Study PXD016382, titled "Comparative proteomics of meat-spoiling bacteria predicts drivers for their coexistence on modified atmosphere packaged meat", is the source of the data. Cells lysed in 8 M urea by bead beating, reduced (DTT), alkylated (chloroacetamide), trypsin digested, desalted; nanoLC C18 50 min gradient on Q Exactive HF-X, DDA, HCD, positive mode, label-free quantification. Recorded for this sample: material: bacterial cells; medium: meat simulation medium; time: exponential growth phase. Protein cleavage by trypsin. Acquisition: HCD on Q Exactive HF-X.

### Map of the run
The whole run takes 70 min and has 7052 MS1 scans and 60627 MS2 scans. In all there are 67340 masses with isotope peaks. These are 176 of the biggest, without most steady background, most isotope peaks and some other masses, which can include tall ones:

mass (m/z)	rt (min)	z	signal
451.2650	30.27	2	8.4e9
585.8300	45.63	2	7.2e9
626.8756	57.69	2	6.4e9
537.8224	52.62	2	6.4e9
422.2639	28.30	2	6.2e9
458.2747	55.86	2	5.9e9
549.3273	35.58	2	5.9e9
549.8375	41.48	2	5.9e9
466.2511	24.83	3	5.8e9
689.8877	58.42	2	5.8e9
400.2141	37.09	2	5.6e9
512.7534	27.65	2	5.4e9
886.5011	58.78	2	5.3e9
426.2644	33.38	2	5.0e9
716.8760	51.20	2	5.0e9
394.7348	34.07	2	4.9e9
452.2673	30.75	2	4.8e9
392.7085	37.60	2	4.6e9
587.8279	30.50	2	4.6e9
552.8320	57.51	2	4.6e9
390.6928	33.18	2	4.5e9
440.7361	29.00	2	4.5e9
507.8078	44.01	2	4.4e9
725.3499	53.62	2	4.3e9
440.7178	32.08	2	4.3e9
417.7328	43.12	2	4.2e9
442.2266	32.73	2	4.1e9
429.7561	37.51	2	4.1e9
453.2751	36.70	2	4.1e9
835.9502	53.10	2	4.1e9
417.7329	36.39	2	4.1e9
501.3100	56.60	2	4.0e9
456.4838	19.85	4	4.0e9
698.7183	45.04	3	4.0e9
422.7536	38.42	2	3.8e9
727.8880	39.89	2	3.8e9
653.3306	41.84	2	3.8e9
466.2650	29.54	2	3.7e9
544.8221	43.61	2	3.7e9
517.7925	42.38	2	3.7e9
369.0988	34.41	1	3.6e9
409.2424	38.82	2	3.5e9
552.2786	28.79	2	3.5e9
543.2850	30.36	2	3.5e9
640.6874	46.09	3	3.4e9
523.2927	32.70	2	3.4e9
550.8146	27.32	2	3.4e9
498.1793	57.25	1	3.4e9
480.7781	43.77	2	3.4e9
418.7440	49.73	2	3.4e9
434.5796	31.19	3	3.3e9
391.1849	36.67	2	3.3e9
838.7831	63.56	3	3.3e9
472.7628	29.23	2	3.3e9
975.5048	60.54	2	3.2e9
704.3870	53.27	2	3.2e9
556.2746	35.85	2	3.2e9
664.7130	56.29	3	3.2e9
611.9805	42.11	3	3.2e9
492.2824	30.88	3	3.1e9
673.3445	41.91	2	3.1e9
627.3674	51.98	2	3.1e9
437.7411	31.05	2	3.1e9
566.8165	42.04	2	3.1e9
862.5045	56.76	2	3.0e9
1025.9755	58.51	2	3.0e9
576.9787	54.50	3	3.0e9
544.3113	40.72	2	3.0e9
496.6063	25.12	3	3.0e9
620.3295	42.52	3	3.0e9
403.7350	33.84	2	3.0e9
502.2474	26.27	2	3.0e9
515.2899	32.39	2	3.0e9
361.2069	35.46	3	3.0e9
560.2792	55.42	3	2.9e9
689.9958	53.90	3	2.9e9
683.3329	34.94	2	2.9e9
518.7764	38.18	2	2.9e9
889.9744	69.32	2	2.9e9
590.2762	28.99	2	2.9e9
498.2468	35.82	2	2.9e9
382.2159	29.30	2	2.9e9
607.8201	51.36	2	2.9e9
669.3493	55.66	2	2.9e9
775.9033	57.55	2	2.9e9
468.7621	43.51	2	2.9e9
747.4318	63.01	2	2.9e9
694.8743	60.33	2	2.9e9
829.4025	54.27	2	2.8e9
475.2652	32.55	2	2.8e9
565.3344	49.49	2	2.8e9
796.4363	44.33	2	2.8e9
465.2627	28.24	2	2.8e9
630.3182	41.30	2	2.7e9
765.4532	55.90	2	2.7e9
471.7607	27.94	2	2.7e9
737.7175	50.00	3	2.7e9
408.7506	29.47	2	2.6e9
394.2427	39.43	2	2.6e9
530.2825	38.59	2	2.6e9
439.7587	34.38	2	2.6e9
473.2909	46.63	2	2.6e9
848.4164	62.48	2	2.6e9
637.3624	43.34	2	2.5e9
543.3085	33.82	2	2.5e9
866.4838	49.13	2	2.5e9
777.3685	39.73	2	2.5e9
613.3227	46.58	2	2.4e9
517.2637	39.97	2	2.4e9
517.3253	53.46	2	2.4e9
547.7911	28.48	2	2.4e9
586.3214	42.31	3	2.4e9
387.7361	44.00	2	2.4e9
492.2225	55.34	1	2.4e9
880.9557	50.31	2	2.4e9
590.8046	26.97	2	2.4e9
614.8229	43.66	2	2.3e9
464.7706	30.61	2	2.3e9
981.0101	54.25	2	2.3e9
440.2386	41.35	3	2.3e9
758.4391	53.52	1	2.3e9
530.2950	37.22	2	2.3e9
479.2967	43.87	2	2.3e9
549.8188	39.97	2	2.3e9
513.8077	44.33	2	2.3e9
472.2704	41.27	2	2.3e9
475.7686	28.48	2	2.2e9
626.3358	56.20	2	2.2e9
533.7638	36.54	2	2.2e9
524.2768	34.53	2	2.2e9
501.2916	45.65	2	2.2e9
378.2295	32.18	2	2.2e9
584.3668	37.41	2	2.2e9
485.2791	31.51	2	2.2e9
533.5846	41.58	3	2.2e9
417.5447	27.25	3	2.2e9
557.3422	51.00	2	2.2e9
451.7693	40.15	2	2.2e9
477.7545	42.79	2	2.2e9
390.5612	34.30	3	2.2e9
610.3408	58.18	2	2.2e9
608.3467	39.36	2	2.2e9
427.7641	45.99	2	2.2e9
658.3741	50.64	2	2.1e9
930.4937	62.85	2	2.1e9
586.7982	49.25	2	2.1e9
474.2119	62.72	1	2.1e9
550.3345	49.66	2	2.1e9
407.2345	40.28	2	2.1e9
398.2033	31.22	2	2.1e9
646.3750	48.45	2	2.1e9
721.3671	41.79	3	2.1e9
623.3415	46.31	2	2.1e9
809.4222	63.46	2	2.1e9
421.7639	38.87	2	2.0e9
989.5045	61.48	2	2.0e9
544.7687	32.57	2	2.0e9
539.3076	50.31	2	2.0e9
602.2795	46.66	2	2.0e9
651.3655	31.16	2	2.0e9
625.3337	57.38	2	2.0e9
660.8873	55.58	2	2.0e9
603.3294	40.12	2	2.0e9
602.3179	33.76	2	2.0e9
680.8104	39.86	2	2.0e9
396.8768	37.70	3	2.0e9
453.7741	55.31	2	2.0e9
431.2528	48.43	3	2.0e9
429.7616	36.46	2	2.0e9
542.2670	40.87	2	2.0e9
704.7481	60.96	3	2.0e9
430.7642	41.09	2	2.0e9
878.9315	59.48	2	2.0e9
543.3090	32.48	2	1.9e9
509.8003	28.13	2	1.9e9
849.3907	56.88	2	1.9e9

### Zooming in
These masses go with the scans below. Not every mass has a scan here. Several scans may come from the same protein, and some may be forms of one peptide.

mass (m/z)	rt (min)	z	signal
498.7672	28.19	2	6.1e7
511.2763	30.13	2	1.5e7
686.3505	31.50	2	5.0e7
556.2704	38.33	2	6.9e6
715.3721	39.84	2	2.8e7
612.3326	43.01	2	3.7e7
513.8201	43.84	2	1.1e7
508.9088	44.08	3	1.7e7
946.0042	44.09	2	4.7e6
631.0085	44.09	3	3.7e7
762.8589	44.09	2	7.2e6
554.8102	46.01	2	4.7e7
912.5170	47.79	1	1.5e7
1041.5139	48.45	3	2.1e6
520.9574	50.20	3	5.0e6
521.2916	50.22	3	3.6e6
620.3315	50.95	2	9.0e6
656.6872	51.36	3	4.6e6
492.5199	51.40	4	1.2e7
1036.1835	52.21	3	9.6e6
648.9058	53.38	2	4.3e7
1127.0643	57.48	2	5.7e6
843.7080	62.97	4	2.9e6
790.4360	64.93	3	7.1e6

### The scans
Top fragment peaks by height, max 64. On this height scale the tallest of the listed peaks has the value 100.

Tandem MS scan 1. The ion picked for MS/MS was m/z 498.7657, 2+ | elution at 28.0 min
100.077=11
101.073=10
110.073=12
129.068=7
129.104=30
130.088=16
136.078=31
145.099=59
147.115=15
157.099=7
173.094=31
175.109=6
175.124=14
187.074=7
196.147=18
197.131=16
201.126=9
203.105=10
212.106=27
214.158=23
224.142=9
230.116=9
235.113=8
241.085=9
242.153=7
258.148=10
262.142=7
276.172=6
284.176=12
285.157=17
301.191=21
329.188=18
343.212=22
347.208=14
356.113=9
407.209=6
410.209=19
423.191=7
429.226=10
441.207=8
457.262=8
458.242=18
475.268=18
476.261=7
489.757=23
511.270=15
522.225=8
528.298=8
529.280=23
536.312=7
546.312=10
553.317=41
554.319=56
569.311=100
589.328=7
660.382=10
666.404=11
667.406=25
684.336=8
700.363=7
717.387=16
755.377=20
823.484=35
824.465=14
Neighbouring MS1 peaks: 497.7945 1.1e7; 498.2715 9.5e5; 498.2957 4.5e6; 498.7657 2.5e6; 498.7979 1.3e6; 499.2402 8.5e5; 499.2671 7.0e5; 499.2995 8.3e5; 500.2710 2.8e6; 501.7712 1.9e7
Possible peptides:
1) QIADPEPAR 0.99
Protein: beta-galactosidase (KIJ07_03310, A0ABS7V254)
Annotated peaks: {"175.124": "y1", "343.212": "y3", "569.311": "y5", "285.157": "y5++", "684.336": "y6", "755.377": "y7", "242.153": "b2", "224.142": "b2-H2O", "410.209": "b4-H2O", "101.073": "a1", "214.158": "a2", "489.757": "precursor-H2O++"}
Probable second peptide in the scan: ATGVIPTAHK/2 at m/z 497.79, with y1 147.115, b2 173.094, b3 230.116, y2 284.176, b4 329.188, y5 553.317, y6 666.404

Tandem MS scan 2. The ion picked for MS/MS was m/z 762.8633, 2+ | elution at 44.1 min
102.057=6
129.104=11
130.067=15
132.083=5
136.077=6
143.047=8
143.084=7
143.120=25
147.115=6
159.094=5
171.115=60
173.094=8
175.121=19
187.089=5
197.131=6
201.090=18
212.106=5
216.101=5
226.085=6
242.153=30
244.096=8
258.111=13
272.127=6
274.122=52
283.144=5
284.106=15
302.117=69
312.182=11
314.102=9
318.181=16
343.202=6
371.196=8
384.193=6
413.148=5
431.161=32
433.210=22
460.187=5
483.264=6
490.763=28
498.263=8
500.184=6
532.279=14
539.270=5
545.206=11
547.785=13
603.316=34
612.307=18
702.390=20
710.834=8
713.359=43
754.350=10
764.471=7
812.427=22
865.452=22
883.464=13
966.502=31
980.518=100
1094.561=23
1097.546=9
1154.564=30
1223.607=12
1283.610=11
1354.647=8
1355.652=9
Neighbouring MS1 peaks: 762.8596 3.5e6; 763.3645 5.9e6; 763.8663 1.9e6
Possible peptides:
1) DWENPAVTNWHR 0.99
Protein: beta-galactosidase (KIJ07_03310, A0ABS7V254)
Annotated peaks: {"175.121": "y1", "312.182": "y2", "498.263": "y3", "612.307": "y4", "713.359": "y5", "812.427": "y6", "883.464": "y7", "980.518": "y8", "490.763": "y8++", "1094.561": "y9", "547.785": "y9++", "1223.607": "y10", "302.117": "b2", "431.161": "b3", "545.206": "b4", "865.452": "y7-H2O", "539.270": "y9-NH3++", "284.106": "b2-H2O", "413.148": "b3-H2O", "274.122": "a2", "754.350": "precursor-NH3++", "212.106": "int. NP", "216.101": "int. TN", "226.085": "int. EN-H2O", "244.096": "int. EN", "283.144": "int. NPA", "483.264": "int. PAVTN", "102.057": "E immonium", "159.094": "W immonium"}
Probable second peptide in the scan: VAAEGMTYVAVDGNK/2 at m/z 762.88, with y1 147.115, b2 171.115, b3 242.153, y3 318.181, b4 371.196, y4 433.210, y5 532.279, y6 603.316, y7 702.390, y9 966.502, y10 1097.546, y11 1154.564, y12 1283.610, y13 1354.647

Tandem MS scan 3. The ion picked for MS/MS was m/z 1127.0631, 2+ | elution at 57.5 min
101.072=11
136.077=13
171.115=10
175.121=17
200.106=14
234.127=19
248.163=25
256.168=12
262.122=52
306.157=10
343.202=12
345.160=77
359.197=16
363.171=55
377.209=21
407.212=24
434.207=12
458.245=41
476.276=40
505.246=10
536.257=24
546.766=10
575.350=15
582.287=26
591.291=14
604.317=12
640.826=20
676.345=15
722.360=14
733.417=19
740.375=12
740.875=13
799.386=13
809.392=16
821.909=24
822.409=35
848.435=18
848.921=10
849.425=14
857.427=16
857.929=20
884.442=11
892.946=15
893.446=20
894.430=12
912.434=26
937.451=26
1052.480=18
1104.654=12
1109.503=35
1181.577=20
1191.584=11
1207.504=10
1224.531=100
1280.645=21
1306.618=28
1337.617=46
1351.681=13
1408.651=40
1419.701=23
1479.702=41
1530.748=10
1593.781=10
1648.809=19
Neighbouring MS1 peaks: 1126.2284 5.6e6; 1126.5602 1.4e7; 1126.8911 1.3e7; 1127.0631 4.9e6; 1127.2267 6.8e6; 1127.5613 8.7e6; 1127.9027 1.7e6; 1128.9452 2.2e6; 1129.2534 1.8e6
Possible peptides:
1) NFTIQTQLDDDLDSAVVETK with an M+1 precursor 0.99
Protein: beta-galactosidase (KIJ07_03310, A0ABS7V254)
Annotated peaks: {"248.163": "y2", "377.209": "y3", "476.276": "y4", "575.350": "y5", "733.417": "y7", "1191.584": "y11", "1306.618": "y12", "1419.701": "y13", "1648.809": "y15", "262.122": "b2", "363.171": "b3", "604.317": "b5", "359.197": "y3-H2O", "1530.748": "y14-NH3", "345.160": "b3-H2O", "458.245": "b4-H2O", "234.127": "a2", "343.202": "int. TIQ", "101.072": "Q immonium"}

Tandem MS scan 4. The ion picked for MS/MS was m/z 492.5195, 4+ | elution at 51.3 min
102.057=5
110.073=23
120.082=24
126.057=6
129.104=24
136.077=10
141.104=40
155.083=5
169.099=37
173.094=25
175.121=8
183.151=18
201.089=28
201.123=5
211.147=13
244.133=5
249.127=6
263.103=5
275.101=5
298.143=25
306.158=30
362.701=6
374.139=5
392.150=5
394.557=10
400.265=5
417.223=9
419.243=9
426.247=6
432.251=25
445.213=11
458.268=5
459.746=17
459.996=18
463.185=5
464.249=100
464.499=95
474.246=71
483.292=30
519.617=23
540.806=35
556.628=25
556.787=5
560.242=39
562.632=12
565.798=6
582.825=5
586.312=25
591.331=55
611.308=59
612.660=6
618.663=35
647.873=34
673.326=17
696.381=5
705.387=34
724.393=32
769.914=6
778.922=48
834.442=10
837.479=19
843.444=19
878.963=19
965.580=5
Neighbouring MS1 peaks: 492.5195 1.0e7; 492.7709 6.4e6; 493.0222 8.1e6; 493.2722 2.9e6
Possible peptides:
1) LPAEFDLTDKLIHGQNR 0.99
Protein: beta-galactosidase (KIJ07_03310, A0ABS7V254)
Annotated peaks: {"175.121": "y1", "417.223": "y3", "474.246": "y4", "611.308": "y5", "306.158": "y5++", "724.393": "y6", "362.701": "y6++", "837.479": "y7", "419.243": "y7++", "965.580": "y8", "483.292": "y8++", "540.806": "y9++", "591.331": "y10++", "394.557": "y10+++", "647.873": "y11++", "432.251": "y11+++", "705.387": "y12++", "778.922": "y13++", "519.617": "y13+++", "843.444": "y14++", "562.632": "y14+++", "878.963": "y15++", "586.312": "y15+++", "618.663": "y16+++", "464.249": "y16++++", "211.147": "b2", "673.326": "b6", "565.798": "b10++", "696.381": "y12-H2O++", "769.914": "y13-H2O++", "834.442": "y14-H2O++", "556.787": "b10-H2O++", "183.151": "a2", "141.104": "int. PA-CO", "169.099": "int. PA", "173.094": "int. AE-CO", "201.089": "int. AE", "244.133": "int. DK", "298.143": "int. PAE", "374.139": "int. EFD-H2O", "392.150": "int. EFD", "445.213": "int. PAEF", "458.268": "int. LTDK", "463.185": "int. AEFD", "560.242": "int. PAEFD", "102.057": "E immonium", "110.073": "H immonium", "120.082": "F immonium", "464.499": "y16++++ isotope"}

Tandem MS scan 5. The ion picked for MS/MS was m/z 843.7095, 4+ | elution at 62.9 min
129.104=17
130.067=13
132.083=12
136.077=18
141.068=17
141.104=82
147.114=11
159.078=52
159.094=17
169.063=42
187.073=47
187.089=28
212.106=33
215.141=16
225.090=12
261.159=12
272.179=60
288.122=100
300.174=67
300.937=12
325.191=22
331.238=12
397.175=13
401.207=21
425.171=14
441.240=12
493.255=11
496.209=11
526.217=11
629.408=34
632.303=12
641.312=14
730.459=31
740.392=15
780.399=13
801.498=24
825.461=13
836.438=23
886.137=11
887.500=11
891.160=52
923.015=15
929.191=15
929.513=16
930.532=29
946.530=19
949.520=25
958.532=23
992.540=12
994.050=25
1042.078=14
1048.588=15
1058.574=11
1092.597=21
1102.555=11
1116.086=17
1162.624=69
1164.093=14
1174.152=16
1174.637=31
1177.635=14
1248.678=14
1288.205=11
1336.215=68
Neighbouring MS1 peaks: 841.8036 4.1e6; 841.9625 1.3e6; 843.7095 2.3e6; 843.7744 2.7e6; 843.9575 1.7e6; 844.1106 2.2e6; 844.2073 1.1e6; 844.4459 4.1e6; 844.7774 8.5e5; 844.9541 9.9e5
Possible peptides:
1) LWSAEIPNLYTVQIILHDDKQIYQVENK with an M+1 precursor 0.90
Protein: beta-galactosidase (KIJ07_03310, A0ABS7V254)
Annotated peaks: {"147.114": "y1", "261.159": "y2", "780.399": "y6", "992.540": "y16++", "1042.078": "y17++", "1092.597": "y18++", "1336.215": "y22++", "891.160": "y22+++", "300.174": "b2", "129.104": "y1-H2O", "187.089": "y3-NH3++", "272.179": "a2", "288.122": "int. SAE", "325.191": "int. IPN", "401.207": "int. SAEI", "136.077": "Y immonium", "159.094": "W immonium"}

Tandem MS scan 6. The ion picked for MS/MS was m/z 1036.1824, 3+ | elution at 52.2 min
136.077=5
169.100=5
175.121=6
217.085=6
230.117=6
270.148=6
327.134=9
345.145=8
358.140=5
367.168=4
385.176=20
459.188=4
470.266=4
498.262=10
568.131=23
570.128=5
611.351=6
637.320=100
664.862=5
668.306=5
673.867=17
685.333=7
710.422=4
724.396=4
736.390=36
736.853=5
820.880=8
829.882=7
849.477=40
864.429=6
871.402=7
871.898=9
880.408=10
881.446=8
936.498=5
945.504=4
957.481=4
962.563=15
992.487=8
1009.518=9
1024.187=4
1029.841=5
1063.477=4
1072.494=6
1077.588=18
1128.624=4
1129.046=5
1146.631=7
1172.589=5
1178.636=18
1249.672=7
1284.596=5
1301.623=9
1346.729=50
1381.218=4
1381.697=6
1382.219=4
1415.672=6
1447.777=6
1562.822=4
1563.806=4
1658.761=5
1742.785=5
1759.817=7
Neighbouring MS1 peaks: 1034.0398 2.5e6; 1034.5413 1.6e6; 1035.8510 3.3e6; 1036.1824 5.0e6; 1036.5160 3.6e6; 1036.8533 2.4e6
Possible peptides:
1) QTDPSRPVQYEGGGADTPATDIIVPMYAR with an M+1 precursor 0.90
Annotated peaks: {"175.121": "y1", "637.320": "y5", "736.390": "y6", "849.477": "y7", "962.563": "y8", "1077.588": "y9", "1178.636": "y10", "1249.672": "y11", "1346.729": "y12", "673.867": "y12++", "1447.777": "y13", "724.396": "y13++", "1562.822": "y14", "230.117": "b2", "345.145": "b3", "685.333": "b6", "1009.518": "b9", "1172.589": "b10", "1301.623": "b11", "1415.672": "b13", "736.853": "b14++", "1658.761": "b16", "829.882": "b16++", "1759.817": "b17", "880.408": "b17++", "1072.494": "b21++", "1129.046": "b22++", "664.862": "y12-H2O++", "327.134": "b3-H2O", "668.306": "b6-NH3", "864.429": "b8-NH3", "992.487": "b9-NH3", "1284.596": "b11-NH3", "820.880": "b16-H2O++", "1742.785": "b17-NH3", "871.402": "b17-H2O++", "871.898": "b17-NH3++", "1063.477": "b21-H2O++", "1029.841": "precursor-H2O+++", "169.100": "int. PA", "217.085": "int. TD", "270.148": "int. TPA", "385.176": "int. ADTP", "498.262": "int. PATDI", "611.351": "int. PATDII", "136.077": "Y immonium"}

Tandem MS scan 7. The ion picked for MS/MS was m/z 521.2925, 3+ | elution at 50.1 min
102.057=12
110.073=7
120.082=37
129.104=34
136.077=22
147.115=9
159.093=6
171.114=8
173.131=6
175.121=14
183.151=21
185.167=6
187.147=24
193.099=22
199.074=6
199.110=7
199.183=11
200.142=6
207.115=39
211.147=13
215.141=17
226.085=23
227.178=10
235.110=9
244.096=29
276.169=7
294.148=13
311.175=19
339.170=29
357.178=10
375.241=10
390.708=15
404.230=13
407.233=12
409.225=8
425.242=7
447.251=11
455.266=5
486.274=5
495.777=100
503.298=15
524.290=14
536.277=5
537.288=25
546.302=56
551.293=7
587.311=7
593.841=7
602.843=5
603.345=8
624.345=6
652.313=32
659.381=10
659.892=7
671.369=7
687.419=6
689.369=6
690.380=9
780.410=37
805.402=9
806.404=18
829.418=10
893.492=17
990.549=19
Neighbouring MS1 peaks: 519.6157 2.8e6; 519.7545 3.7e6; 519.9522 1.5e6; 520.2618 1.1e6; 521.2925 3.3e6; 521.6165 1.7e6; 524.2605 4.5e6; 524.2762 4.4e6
Possible peptides:
1) ENLLTPLKDQFSR with an M+1 precursor 0.99
Protein: beta-galactosidase (KIJ07_03310, A0ABS7V254)
Annotated peaks: {"175.121": "y1", "409.225": "y3", "537.288": "y4", "652.313": "y5", "780.410": "y6", "390.708": "y6++", "893.492": "y7", "447.251": "y7++", "990.549": "y8", "495.777": "y8++", "546.302": "y9++", "602.843": "y10++", "659.381": "y11++", "244.096": "b2", "357.178": "b3", "593.841": "y10-H2O++", "226.085": "b2-H2O", "339.170": "b3-H2O", "102.057": "a1", "171.114": "int. TP-CO", "183.151": "int. PL-CO", "187.147": "int. LT-CO", "199.110": "int. TP", "199.183": "int. LL-CO", "207.115": "int. FS-CO", "211.147": "int. PL", "215.141": "int. LT", "227.178": "int. LL", "235.110": "int. FS", "120.082": "F immonium", "603.345": "y10++ isotope"}

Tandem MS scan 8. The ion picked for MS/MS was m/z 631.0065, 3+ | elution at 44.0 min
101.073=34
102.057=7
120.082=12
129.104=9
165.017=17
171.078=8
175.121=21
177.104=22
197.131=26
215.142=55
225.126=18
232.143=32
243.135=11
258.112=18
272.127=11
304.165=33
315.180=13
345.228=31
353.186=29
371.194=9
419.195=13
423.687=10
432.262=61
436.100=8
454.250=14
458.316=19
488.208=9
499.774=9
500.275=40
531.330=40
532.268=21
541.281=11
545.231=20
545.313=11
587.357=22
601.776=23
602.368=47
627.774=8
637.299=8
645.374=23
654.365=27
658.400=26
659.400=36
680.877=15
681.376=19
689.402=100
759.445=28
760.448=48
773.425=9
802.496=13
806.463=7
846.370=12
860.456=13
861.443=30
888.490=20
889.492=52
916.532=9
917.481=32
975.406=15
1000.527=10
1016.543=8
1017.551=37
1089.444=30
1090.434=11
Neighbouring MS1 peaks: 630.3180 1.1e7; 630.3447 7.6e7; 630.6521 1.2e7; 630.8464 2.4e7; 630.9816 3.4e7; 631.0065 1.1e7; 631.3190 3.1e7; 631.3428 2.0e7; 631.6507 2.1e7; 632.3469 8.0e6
Possible peptides:
1) KIDTTTSNLGSQLIDER 0.90
Protein: beta-galactosidase (KIJ07_03310, A0ABS7V254)
Annotated peaks: {"175.121": "y1", "304.165": "y2", "419.195": "y3", "773.425": "y6", "860.456": "y7", "917.481": "y8", "861.443": "b8", "101.073": "Q immonium", "102.057": "E immonium"}
Probable second peptide in the scan: EIQETAEILGR/2 at m/z 629.84, with y2 232.143, b2 243.135, y3 345.228, b3 371.194, y4 458.316, y5 587.357, y6 658.400, y7 759.445, y8 888.490

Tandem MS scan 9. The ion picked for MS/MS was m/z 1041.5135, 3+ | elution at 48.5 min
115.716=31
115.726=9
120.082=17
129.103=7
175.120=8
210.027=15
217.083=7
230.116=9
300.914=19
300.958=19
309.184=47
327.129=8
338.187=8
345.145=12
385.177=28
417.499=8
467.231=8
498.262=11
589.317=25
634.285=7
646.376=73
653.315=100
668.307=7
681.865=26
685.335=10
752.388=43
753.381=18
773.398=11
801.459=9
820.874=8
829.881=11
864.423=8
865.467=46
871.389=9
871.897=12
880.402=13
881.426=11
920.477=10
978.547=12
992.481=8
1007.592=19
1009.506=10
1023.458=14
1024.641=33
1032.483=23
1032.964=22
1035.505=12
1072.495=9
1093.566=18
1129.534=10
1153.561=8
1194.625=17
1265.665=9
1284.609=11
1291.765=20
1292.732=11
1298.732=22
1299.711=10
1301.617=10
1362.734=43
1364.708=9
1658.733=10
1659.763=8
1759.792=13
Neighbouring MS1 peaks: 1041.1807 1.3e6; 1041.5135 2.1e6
Possible peptides:
1) QTDPSRPVQYEGGGADTPATDIIVPM(+15.99)YAR with an M+1 precursor 0.90
Annotated peaks: {"175.120": "y1", "653.315": "y5", "752.388": "y6", "865.467": "y7", "978.547": "y8", "1093.566": "y9", "1194.625": "y10", "1265.665": "y11", "1362.734": "y12", "681.865": "y12++", "230.116": "b2", "345.145": "b3", "685.335": "b6", "1009.506": "b9", "1301.617": "b11", "1658.733": "b16", "829.881": "b16++", "1759.792": "b17", "880.402": "b17++", "1072.495": "b21++", "589.317": "y5-CH4SO", "327.129": "b3-H2O", "668.307": "b6-NH3", "864.423": "b8-NH3", "992.481": "b9-NH3", "1284.609": "b11-NH3", "820.874": "b16-H2O++", "871.389": "b17-H2O++", "871.897": "b17-NH3++", "1035.505": "precursor-NH3+++", "217.083": "int. TD", "385.177": "int. ADTP", "498.262": "int. PATDI"}

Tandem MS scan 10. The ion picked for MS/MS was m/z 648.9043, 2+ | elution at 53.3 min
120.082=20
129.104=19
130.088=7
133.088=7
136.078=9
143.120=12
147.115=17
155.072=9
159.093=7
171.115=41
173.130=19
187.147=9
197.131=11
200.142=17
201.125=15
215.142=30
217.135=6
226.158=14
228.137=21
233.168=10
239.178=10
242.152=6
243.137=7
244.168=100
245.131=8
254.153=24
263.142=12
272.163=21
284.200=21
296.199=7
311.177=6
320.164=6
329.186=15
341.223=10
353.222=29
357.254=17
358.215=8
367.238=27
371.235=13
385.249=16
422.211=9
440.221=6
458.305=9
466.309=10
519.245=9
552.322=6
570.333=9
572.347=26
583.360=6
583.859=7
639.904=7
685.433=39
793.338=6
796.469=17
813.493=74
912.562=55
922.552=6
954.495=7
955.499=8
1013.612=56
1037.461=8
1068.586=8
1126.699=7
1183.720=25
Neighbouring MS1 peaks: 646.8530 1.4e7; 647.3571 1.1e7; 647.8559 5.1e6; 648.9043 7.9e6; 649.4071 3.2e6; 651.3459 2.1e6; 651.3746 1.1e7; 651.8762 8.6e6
Possible peptides:
1) IGLTVQLNTLPK 0.99
Protein: beta-galactosidase (KIJ07_03310, A0ABS7V254)
Annotated peaks: {"147.115": "y1", "244.168": "y2", "357.254": "y3", "458.305": "y4", "572.347": "y5", "685.433": "y6", "813.493": "y7", "912.562": "y8", "1013.612": "y9", "1126.699": "y10", "1183.720": "y11", "171.115": "b2", "284.200": "b3", "385.249": "b4", "129.104": "y1-H2O", "130.088": "y1-NH3", "226.158": "y2-H2O", "796.469": "y7-NH3", "583.360": "y11-H2O++", "367.238": "b4-H2O", "466.309": "b5-H2O", "922.552": "b9-H2O", "143.120": "a2", "639.904": "precursor-H2O++", "173.130": "int. TV-CO", "187.147": "int. LT-CO", "197.131": "int. LT-H2O", "200.142": "int. VQ-CO", "201.125": "int. TV", "215.142": "int. LT", "228.137": "int. VQ", "242.152": "int. QL", "254.153": "int. GLT-H2O", "272.163": "int. GLT", "311.177": "int. TVQ-H2O", "329.186": "int. TVQ", "341.223": "int. VQL", "371.235": "int. GLTV", "583.859": "y11-H2O++ isotope"}

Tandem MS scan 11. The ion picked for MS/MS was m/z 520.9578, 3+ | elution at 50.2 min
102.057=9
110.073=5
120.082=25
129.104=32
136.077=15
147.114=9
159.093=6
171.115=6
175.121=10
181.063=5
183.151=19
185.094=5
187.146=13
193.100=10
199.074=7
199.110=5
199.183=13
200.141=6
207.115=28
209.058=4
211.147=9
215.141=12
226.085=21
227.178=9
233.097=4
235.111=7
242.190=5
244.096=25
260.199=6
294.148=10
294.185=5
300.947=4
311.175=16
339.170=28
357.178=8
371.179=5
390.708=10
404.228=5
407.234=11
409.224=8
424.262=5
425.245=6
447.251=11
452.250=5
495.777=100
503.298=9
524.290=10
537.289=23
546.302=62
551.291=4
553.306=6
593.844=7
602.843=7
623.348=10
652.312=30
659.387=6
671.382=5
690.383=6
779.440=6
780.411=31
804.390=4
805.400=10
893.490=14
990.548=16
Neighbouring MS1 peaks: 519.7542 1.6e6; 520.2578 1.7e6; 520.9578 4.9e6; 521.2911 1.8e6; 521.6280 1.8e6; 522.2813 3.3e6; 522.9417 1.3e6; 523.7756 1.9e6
Possible peptides:
1) ENLLTPLKDQFSR 0.99
Protein: beta-galactosidase (KIJ07_03310, A0ABS7V254)
Annotated peaks: {"175.121": "y1", "409.224": "y3", "537.289": "y4", "652.312": "y5", "780.411": "y6", "390.708": "y6++", "893.490": "y7", "447.251": "y7++", "990.548": "y8", "495.777": "y8++", "546.302": "y9++", "602.843": "y10++", "659.387": "y11++", "244.096": "b2", "357.178": "b3", "593.844": "y10-H2O++", "226.085": "b2-H2O", "339.170": "b3-H2O", "553.306": "b5-H2O", "102.057": "a1", "171.115": "int. TP-CO", "183.151": "int. PL-CO", "187.146": "int. LT-CO", "199.110": "int. TP", "199.183": "int. LL-CO", "207.115": "int. FS-CO", "211.147": "int. PL", "215.141": "int. LT", "227.178": "int. LL", "235.111": "int. FS", "242.190": "int. LK", "120.082": "F immonium"}

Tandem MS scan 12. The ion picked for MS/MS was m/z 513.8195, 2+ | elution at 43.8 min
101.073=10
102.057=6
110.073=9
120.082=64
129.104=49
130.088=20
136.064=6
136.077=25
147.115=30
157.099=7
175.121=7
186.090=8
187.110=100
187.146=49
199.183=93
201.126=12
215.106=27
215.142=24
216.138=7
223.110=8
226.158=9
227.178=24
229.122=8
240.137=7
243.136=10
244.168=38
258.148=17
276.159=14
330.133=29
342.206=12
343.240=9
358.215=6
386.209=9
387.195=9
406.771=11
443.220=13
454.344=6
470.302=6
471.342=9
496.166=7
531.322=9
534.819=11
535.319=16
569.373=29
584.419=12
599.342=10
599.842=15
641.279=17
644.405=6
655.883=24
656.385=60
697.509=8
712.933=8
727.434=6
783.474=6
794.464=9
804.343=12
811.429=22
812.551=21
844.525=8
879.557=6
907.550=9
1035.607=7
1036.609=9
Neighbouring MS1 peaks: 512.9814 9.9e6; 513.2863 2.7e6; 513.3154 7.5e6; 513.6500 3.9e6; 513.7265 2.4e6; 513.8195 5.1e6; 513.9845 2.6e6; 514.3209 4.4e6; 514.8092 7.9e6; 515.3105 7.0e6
Possible peptides:
1) DVDLIKVPK 0.99
Protein: beta-galactosidase (KIJ07_03310, A0ABS7V254)
Annotated peaks: {"147.115": "y1", "244.168": "y2", "343.240": "y3", "471.342": "y4", "584.419": "y5", "697.509": "y6", "406.771": "y7++", "215.106": "b2", "330.133": "b3", "443.220": "b4", "783.474": "b7", "129.104": "y1-H2O", "130.088": "y1-NH3", "226.158": "y2-H2O", "187.110": "a2", "342.206": "int. DLI", "454.344": "int. LIKV", "470.302": "int. DLIK"}

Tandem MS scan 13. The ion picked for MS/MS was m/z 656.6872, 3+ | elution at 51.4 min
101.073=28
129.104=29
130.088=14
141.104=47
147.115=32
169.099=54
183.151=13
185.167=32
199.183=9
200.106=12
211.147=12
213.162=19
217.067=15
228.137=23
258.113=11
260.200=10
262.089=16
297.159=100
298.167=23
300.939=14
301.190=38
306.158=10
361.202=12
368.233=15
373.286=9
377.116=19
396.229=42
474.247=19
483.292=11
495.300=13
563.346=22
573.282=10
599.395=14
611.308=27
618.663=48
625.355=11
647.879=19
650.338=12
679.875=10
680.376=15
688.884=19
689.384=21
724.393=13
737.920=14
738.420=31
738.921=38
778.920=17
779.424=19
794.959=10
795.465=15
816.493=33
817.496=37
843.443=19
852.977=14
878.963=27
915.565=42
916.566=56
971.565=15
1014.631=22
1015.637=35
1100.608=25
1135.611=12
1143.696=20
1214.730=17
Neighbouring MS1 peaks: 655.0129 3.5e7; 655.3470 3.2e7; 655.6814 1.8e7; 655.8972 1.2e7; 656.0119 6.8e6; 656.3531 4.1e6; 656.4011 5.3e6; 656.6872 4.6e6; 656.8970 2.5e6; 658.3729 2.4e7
Possible peptides:
1) LPAEFDLTDKLIHGQNR with an M+1 precursor 0.90
Protein: beta-galactosidase (KIJ07_03310, A0ABS7V254)
Annotated peaks: {"474.247": "y4", "611.308": "y5", "306.158": "y5++", "724.393": "y6", "483.292": "y8++", "647.879": "y11++", "778.920": "y13++", "843.443": "y14++", "878.963": "y15++", "618.663": "y16+++", "211.147": "b2", "183.151": "a2", "101.073": "Q immonium", "779.424": "y13++ isotope"}

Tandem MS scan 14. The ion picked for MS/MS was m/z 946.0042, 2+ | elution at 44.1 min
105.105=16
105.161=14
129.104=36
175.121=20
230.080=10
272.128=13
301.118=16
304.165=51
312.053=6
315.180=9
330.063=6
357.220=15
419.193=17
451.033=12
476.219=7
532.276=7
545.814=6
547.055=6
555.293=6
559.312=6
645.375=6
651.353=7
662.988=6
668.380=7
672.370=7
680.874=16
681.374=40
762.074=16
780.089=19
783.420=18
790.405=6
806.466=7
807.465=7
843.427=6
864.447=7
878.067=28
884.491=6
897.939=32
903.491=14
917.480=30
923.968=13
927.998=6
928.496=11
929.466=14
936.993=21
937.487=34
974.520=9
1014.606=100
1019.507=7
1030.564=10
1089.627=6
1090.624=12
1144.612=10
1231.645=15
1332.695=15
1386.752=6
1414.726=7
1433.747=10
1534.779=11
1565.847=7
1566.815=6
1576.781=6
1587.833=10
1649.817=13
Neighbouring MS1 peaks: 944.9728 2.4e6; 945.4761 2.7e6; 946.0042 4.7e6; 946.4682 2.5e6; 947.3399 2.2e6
Same neutral mass as scan 8, at another charge and at about the same time. The peaks in common include scan 8's y1, y2, y3 and y8.
Possible peptides:
1) KIDTTTSNLGSQLIDER 0.99
Protein: beta-galactosidase (KIJ07_03310, A0ABS7V254)
Annotated peaks: {"175.121": "y1", "304.165": "y2", "419.193": "y3", "532.276": "y4", "645.375": "y5", "917.480": "y8", "1030.564": "y9", "1144.612": "y10", "1231.645": "y11", "1332.695": "y12", "1433.747": "y13", "1534.779": "y14", "1649.817": "y15", "357.220": "b3", "559.312": "b5", "974.520": "b9", "1587.833": "b15", "843.427": "b8-H2O", "936.993": "precursor-H2O++", "937.487": "precursor-NH3++"}

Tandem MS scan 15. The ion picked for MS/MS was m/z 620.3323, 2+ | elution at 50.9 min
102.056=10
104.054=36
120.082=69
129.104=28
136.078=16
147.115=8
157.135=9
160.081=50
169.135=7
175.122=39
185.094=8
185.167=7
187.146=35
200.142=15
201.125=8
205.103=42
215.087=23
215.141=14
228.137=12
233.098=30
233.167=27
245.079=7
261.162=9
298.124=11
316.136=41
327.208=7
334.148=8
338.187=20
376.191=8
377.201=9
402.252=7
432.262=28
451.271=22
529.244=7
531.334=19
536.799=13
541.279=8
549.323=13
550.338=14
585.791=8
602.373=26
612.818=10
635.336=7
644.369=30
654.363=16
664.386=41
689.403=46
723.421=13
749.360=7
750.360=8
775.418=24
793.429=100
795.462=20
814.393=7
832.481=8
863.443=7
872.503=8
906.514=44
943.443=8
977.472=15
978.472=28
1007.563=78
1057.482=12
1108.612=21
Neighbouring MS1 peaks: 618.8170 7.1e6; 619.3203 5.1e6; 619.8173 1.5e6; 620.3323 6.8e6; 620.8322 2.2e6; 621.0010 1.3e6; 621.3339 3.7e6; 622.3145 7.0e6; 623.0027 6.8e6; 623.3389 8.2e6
Possible peptides:
1) MTTIENVLYR 0.99
Protein: beta-galactosidase (KIJ07_03310, A0ABS7V254)
Annotated peaks: {"175.122": "y1", "338.187": "y2", "451.271": "y3", "550.338": "y4", "664.386": "y5", "793.429": "y6", "906.514": "y7", "1007.563": "y8", "1108.612": "y9", "233.098": "b2", "334.148": "b3", "775.418": "y6-H2O", "215.087": "b2-H2O", "316.136": "b3-H2O", "205.103": "a2", "187.146": "int. TI-CO", "215.141": "int. TI", "327.208": "int. NVL", "102.056": "E immonium", "104.054": "M immonium", "136.078": "Y immonium"}

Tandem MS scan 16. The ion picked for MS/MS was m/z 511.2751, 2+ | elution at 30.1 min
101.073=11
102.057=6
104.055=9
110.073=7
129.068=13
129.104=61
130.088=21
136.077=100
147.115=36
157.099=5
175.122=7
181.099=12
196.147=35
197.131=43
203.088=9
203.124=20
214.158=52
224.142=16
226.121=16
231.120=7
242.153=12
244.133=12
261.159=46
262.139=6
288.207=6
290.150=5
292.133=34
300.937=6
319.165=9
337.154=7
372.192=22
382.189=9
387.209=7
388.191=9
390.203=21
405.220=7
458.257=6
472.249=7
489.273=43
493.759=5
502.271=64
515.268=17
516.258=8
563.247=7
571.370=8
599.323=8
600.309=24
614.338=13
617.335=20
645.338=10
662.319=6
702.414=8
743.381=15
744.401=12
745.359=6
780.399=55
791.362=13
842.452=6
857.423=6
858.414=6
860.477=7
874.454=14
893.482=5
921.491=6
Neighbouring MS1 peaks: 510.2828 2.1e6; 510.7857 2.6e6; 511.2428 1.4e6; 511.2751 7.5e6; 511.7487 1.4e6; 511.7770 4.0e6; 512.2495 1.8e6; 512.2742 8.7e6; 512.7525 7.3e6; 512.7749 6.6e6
Possible peptides:
1) QIYQVENK 0.99
Protein: beta-galactosidase (KIJ07_03310, A0ABS7V254)
Annotated peaks: {"147.115": "y1", "261.159": "y2", "390.203": "y3", "489.273": "y4", "617.335": "y5", "780.399": "y6", "893.482": "y7", "242.153": "b2", "405.220": "b3", "129.104": "y1-H2O", "130.088": "y1-NH3", "244.133": "y2-NH3", "372.192": "y3-H2O", "472.249": "y4-NH3", "599.323": "y5-H2O", "600.309": "y5-NH3", "382.189": "y6-NH3++", "224.142": "b2-H2O", "387.209": "b3-H2O", "388.191": "b3-NH3", "515.268": "b4-H2O", "614.338": "b5-H2O", "743.381": "b6-H2O", "857.423": "b7-H2O", "858.414": "b7-NH3", "101.073": "a1", "214.158": "a2", "502.271": "precursor-H2O++", "292.133": "int. YQ", "102.057": "E immonium", "136.077": "Y immonium"}

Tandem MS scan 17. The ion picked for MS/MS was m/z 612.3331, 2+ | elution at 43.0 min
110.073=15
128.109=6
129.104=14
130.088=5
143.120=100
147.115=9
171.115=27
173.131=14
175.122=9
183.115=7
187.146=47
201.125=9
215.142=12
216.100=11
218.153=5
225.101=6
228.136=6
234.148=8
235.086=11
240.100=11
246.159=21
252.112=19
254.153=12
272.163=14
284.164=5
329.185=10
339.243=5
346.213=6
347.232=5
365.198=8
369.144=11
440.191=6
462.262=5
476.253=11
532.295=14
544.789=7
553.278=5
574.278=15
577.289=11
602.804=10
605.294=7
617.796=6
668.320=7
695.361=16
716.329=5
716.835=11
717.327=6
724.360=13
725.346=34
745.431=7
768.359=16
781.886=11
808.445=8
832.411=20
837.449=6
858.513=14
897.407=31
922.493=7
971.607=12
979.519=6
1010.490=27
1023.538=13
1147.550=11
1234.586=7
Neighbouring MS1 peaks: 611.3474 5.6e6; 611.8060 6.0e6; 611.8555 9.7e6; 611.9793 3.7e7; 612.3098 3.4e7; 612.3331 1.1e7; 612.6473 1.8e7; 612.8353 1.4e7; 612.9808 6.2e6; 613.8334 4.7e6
Possible peptides:
1) VTTNLYWQAK 0.99
Protein: beta-galactosidase (KIJ07_03310, A0ABS7V254)
Annotated peaks: {"147.115": "y1", "218.153": "y2", "346.213": "y3", "532.295": "y4", "695.361": "y5", "808.445": "y6", "922.493": "y7", "1023.538": "y8", "201.125": "b2", "129.104": "y1-H2O", "130.088": "y1-NH3", "329.185": "y3-NH3", "183.115": "b2-H2O", "284.164": "b3-H2O", "173.131": "a2"}
Probable second peptide in the scan: GITINTSHIEYETEAR/3 at m/z 611.98, with b2 171.115, y1 175.122, y2 246.159, b3 272.163, y4 476.253, y5 605.294, y6 768.359, y7 897.407, y8 1010.490, y9 1147.550, y10 1234.586

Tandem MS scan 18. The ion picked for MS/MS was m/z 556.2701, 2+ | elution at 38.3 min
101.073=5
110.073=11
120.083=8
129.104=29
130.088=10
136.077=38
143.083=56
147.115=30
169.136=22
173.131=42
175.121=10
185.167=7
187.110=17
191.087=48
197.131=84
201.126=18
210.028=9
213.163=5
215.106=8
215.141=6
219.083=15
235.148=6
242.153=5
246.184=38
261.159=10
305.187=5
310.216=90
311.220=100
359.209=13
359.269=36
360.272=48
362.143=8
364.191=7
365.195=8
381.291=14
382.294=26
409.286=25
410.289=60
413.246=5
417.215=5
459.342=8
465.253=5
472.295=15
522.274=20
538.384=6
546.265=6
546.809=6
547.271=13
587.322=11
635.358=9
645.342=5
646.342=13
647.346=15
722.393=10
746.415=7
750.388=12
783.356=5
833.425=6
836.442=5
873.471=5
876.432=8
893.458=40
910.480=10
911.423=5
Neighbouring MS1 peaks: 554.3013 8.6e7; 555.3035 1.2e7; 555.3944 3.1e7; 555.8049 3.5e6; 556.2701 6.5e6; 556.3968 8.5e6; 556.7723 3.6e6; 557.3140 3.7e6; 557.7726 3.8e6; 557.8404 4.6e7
Possible peptides:
1) SMGNSLGGFNK 0.99
Protein: beta-galactosidase (KIJ07_03310, A0ABS7V254)
Annotated peaks: {"147.115": "y1", "261.159": "y2", "465.253": "y4", "522.274": "y5", "635.358": "y6", "722.393": "y7", "836.442": "y8", "893.458": "y9", "219.083": "b2", "129.104": "y1-H2O", "130.088": "y1-NH3", "876.432": "y9-NH3", "191.087": "a2", "547.271": "precursor-H2O++", "120.083": "F immonium"}

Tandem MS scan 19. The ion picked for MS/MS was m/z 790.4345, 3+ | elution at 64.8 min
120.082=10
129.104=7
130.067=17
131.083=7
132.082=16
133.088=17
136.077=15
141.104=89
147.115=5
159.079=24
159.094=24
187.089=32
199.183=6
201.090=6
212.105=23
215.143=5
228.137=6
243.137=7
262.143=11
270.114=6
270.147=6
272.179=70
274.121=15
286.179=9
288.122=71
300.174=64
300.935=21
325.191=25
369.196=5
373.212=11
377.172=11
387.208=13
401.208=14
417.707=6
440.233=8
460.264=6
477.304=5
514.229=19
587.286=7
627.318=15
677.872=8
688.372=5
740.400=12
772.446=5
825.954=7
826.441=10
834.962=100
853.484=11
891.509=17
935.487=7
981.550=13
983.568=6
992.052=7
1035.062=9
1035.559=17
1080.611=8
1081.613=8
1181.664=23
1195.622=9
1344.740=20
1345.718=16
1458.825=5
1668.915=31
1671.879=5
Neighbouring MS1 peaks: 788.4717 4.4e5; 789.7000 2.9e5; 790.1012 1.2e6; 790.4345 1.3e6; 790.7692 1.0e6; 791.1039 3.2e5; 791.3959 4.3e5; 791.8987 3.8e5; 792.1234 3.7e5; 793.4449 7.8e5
Possible peptides:
1) LWSAEIPNLYTVQIILHDDK with an M+1 precursor 0.99
Protein: beta-galactosidase (KIJ07_03310, A0ABS7V254)
Annotated peaks: {"147.115": "y1", "262.143": "y2", "377.172": "y3", "514.229": "y4", "627.318": "y5", "740.400": "y6", "853.484": "y7", "981.550": "y8", "1080.611": "y9", "1181.664": "y10", "1344.740": "y11", "1668.915": "y14", "834.962": "y14++", "891.509": "y15++", "1035.062": "y18++", "300.174": "b2", "387.208": "b3", "587.286": "b5", "129.104": "y1-H2O", "825.954": "y14-H2O++", "826.441": "y14-NH3++", "369.196": "b3-H2O", "440.233": "b4-H2O", "272.179": "a2", "131.083": "int. SA-CO", "159.079": "int. SA", "201.090": "int. AE", "212.105": "int. PN", "215.143": "int. EI-CO", "228.137": "int. NL", "243.137": "int. EI", "270.114": "int. SAE-H2O", "274.121": "int. WS", "288.122": "int. SAE", "325.191": "int. IPN", "401.208": "int. SAEI", "688.372": "int. PNLYTV", "136.077": "Y immonium", "159.094": "W immonium", "1035.559": "y18++ isotope", "1081.613": "y9 isotope"}

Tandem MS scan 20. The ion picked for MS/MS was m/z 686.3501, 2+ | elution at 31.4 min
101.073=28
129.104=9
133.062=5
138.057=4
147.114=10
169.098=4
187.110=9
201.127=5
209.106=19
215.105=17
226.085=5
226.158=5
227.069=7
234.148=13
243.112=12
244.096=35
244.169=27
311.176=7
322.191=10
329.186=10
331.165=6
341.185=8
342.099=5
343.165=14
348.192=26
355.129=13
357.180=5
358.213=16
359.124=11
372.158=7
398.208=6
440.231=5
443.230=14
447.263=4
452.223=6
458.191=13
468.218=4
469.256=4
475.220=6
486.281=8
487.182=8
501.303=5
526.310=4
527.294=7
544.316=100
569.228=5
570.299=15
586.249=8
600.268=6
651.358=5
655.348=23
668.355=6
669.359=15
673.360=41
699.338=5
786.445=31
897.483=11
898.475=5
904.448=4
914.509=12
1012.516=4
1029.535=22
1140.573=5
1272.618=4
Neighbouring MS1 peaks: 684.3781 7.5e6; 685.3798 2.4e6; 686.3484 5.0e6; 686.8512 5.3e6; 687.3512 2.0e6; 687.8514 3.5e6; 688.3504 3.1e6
Possible peptides:
1) VDQDQIEPVNSK 0.99
Protein: beta-galactosidase (KIJ07_03310, A0ABS7V254)
Annotated peaks: {"147.114": "y1", "234.148": "y2", "348.192": "y3", "447.263": "y4", "544.316": "y5", "673.360": "y6", "786.445": "y7", "914.509": "y8", "1029.535": "y9", "1272.618": "y11", "215.105": "b2", "343.165": "b3", "458.191": "b4", "586.249": "b5", "699.338": "b6", "129.104": "y1-H2O", "331.165": "y3-NH3", "526.310": "y5-H2O", "527.294": "y5-NH3", "655.348": "y6-H2O", "897.483": "y8-NH3", "1012.516": "y9-NH3", "1140.573": "y10-NH3", "570.299": "y10-H2O++", "569.228": "b5-NH3", "187.110": "a2", "244.096": "int. DQ", "311.176": "int. PVN", "357.180": "int. DQI", "359.124": "int. DQD", "372.158": "int. QDQ", "398.208": "int. PVNS", "487.182": "int. DQDQ", "101.073": "Q immonium"}

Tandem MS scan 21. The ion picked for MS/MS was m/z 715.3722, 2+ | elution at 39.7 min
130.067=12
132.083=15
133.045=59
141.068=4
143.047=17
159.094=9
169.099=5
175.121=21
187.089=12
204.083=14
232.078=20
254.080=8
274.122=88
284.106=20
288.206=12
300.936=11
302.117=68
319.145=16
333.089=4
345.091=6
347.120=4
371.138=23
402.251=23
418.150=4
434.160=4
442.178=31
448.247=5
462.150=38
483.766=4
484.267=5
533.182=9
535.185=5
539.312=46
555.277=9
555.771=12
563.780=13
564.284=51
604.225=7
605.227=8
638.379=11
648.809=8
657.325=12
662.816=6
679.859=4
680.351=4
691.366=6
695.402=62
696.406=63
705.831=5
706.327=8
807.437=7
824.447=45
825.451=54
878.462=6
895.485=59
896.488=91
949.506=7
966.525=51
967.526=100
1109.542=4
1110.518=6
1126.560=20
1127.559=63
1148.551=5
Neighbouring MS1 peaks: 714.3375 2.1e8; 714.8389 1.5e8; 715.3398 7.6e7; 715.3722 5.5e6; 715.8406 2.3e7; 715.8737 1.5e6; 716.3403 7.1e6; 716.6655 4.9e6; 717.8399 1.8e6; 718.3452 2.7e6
Possible peptides:
1) APLDNDIGVSEATK 0.90
Protein: beta-galactosidase (KIJ07_03310, A0ABS7V254)
Annotated peaks: {"448.247": "y4", "691.366": "y7", "1148.551": "y11", "169.099": "b2"}

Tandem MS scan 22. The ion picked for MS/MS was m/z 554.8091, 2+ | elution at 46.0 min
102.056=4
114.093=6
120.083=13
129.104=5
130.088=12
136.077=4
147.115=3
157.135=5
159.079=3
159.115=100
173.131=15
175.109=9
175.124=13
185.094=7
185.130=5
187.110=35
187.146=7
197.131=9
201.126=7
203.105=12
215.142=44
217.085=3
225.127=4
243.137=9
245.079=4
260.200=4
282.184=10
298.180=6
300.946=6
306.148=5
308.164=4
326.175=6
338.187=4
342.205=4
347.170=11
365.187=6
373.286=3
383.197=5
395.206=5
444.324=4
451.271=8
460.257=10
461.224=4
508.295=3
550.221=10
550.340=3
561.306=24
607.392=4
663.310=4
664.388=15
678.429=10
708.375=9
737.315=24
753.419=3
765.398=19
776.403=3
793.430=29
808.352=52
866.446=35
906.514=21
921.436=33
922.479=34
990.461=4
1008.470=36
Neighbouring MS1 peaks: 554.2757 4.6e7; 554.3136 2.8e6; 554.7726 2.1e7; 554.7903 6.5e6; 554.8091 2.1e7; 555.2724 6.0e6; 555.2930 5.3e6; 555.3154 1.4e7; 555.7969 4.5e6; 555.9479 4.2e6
Against scan 15, this peptide measures about 131.05 Da lighter. Recurring here: scan 15's y1, y2, y3, y4, y5, y6 and y7. Moved by the same mass: scan 15's b3 to 203.105 (b2 here).
Possible peptides:
1) TTIENVLYR 0.99
Protein: beta-galactosidase (KIJ07_03310, A0ABS7V254)
Annotated peaks: {"175.124": "y1", "338.187": "y2", "451.271": "y3", "550.340": "y4", "664.388": "y5", "793.430": "y6", "906.514": "y7", "203.105": "b2", "776.403": "y6-NH3", "185.094": "b2-H2O", "298.180": "b3-H2O", "753.419": "b7-H2O", "175.109": "a2", "102.056": "E immonium", "136.077": "Y immonium"}
Probable second peptide in the scan: SVNEAYAILK/2 at m/z 554.31, with y1 147.115, b2 187.110, y2 260.200, y3 373.286, y4 444.324, y5 607.392, y6 678.429

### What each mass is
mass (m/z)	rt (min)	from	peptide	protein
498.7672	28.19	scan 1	QIADPEPAR	beta-galactosidase (A0ABS7V254)
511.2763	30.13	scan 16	QIYQVENK	beta-galactosidase (A0ABS7V254)
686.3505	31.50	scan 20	VDQDQIEPVNSK	beta-galactosidase (A0ABS7V254)
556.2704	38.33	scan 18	SMGNSLGGFNK	beta-galactosidase (A0ABS7V254)
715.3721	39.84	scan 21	APLDNDIGVSEATK	beta-galactosidase (A0ABS7V254)
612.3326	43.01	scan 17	VTTNLYWQAK	beta-galactosidase (A0ABS7V254)
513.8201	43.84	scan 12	DVDLIKVPK	beta-galactosidase (A0ABS7V254)
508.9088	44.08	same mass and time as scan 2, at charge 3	DWENPAVTNWHR	beta-galactosidase (A0ABS7V254)
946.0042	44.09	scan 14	KIDTTTSNLGSQLIDER	beta-galactosidase (A0ABS7V254)
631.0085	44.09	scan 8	KIDTTTSNLGSQLIDER	beta-galactosidase (A0ABS7V254)
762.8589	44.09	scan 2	DWENPAVTNWHR	beta-galactosidase (A0ABS7V254)
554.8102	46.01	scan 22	TTIENVLYR	beta-galactosidase (A0ABS7V254)
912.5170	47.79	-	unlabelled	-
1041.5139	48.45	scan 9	QTDPSRPVQYEGGGADTPATDIIVPM(+15.99)YAR with an M+1 precursor	-
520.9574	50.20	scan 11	ENLLTPLKDQFSR	beta-galactosidase (A0ABS7V254)
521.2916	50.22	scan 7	ENLLTPLKDQFSR with an M+1 precursor	beta-galactosidase (A0ABS7V254)
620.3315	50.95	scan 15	MTTIENVLYR	beta-galactosidase (A0ABS7V254)
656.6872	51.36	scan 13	LPAEFDLTDKLIHGQNR with an M+1 precursor	beta-galactosidase (A0ABS7V254)
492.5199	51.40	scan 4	LPAEFDLTDKLIHGQNR	beta-galactosidase (A0ABS7V254)
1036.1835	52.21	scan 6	QTDPSRPVQYEGGGADTPATDIIVPMYAR with an M+1 precursor	-
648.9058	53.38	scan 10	IGLTVQLNTLPK	beta-galactosidase (A0ABS7V254)
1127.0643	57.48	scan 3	NFTIQTQLDDDLDSAVVETK with an M+1 precursor	beta-galactosidase (A0ABS7V254)
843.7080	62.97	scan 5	LWSAEIPNLYTVQIILHDDKQIYQVENK with an M+1 precursor	beta-galactosidase (A0ABS7V254)
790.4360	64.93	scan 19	LWSAEIPNLYTVQIILHDDK with an M+1 precursor	beta-galactosidase (A0ABS7V254)

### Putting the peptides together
- Scans 1, 2, 3, 4, 5, 7, 8, 10, 11, 12, 13, 14, 15, 16, 17, 18, 19, 20, 21 and 22: 17 peptides of beta-galactosidase (KIJ07_03310, A0ABS7V254). These scans cover residues 1-10, 12-23, 164-180, 208-216, 221-240, 253-279, 297-324, 502-513, 537-547, 778-804 and 879-899 of its 1032 residues.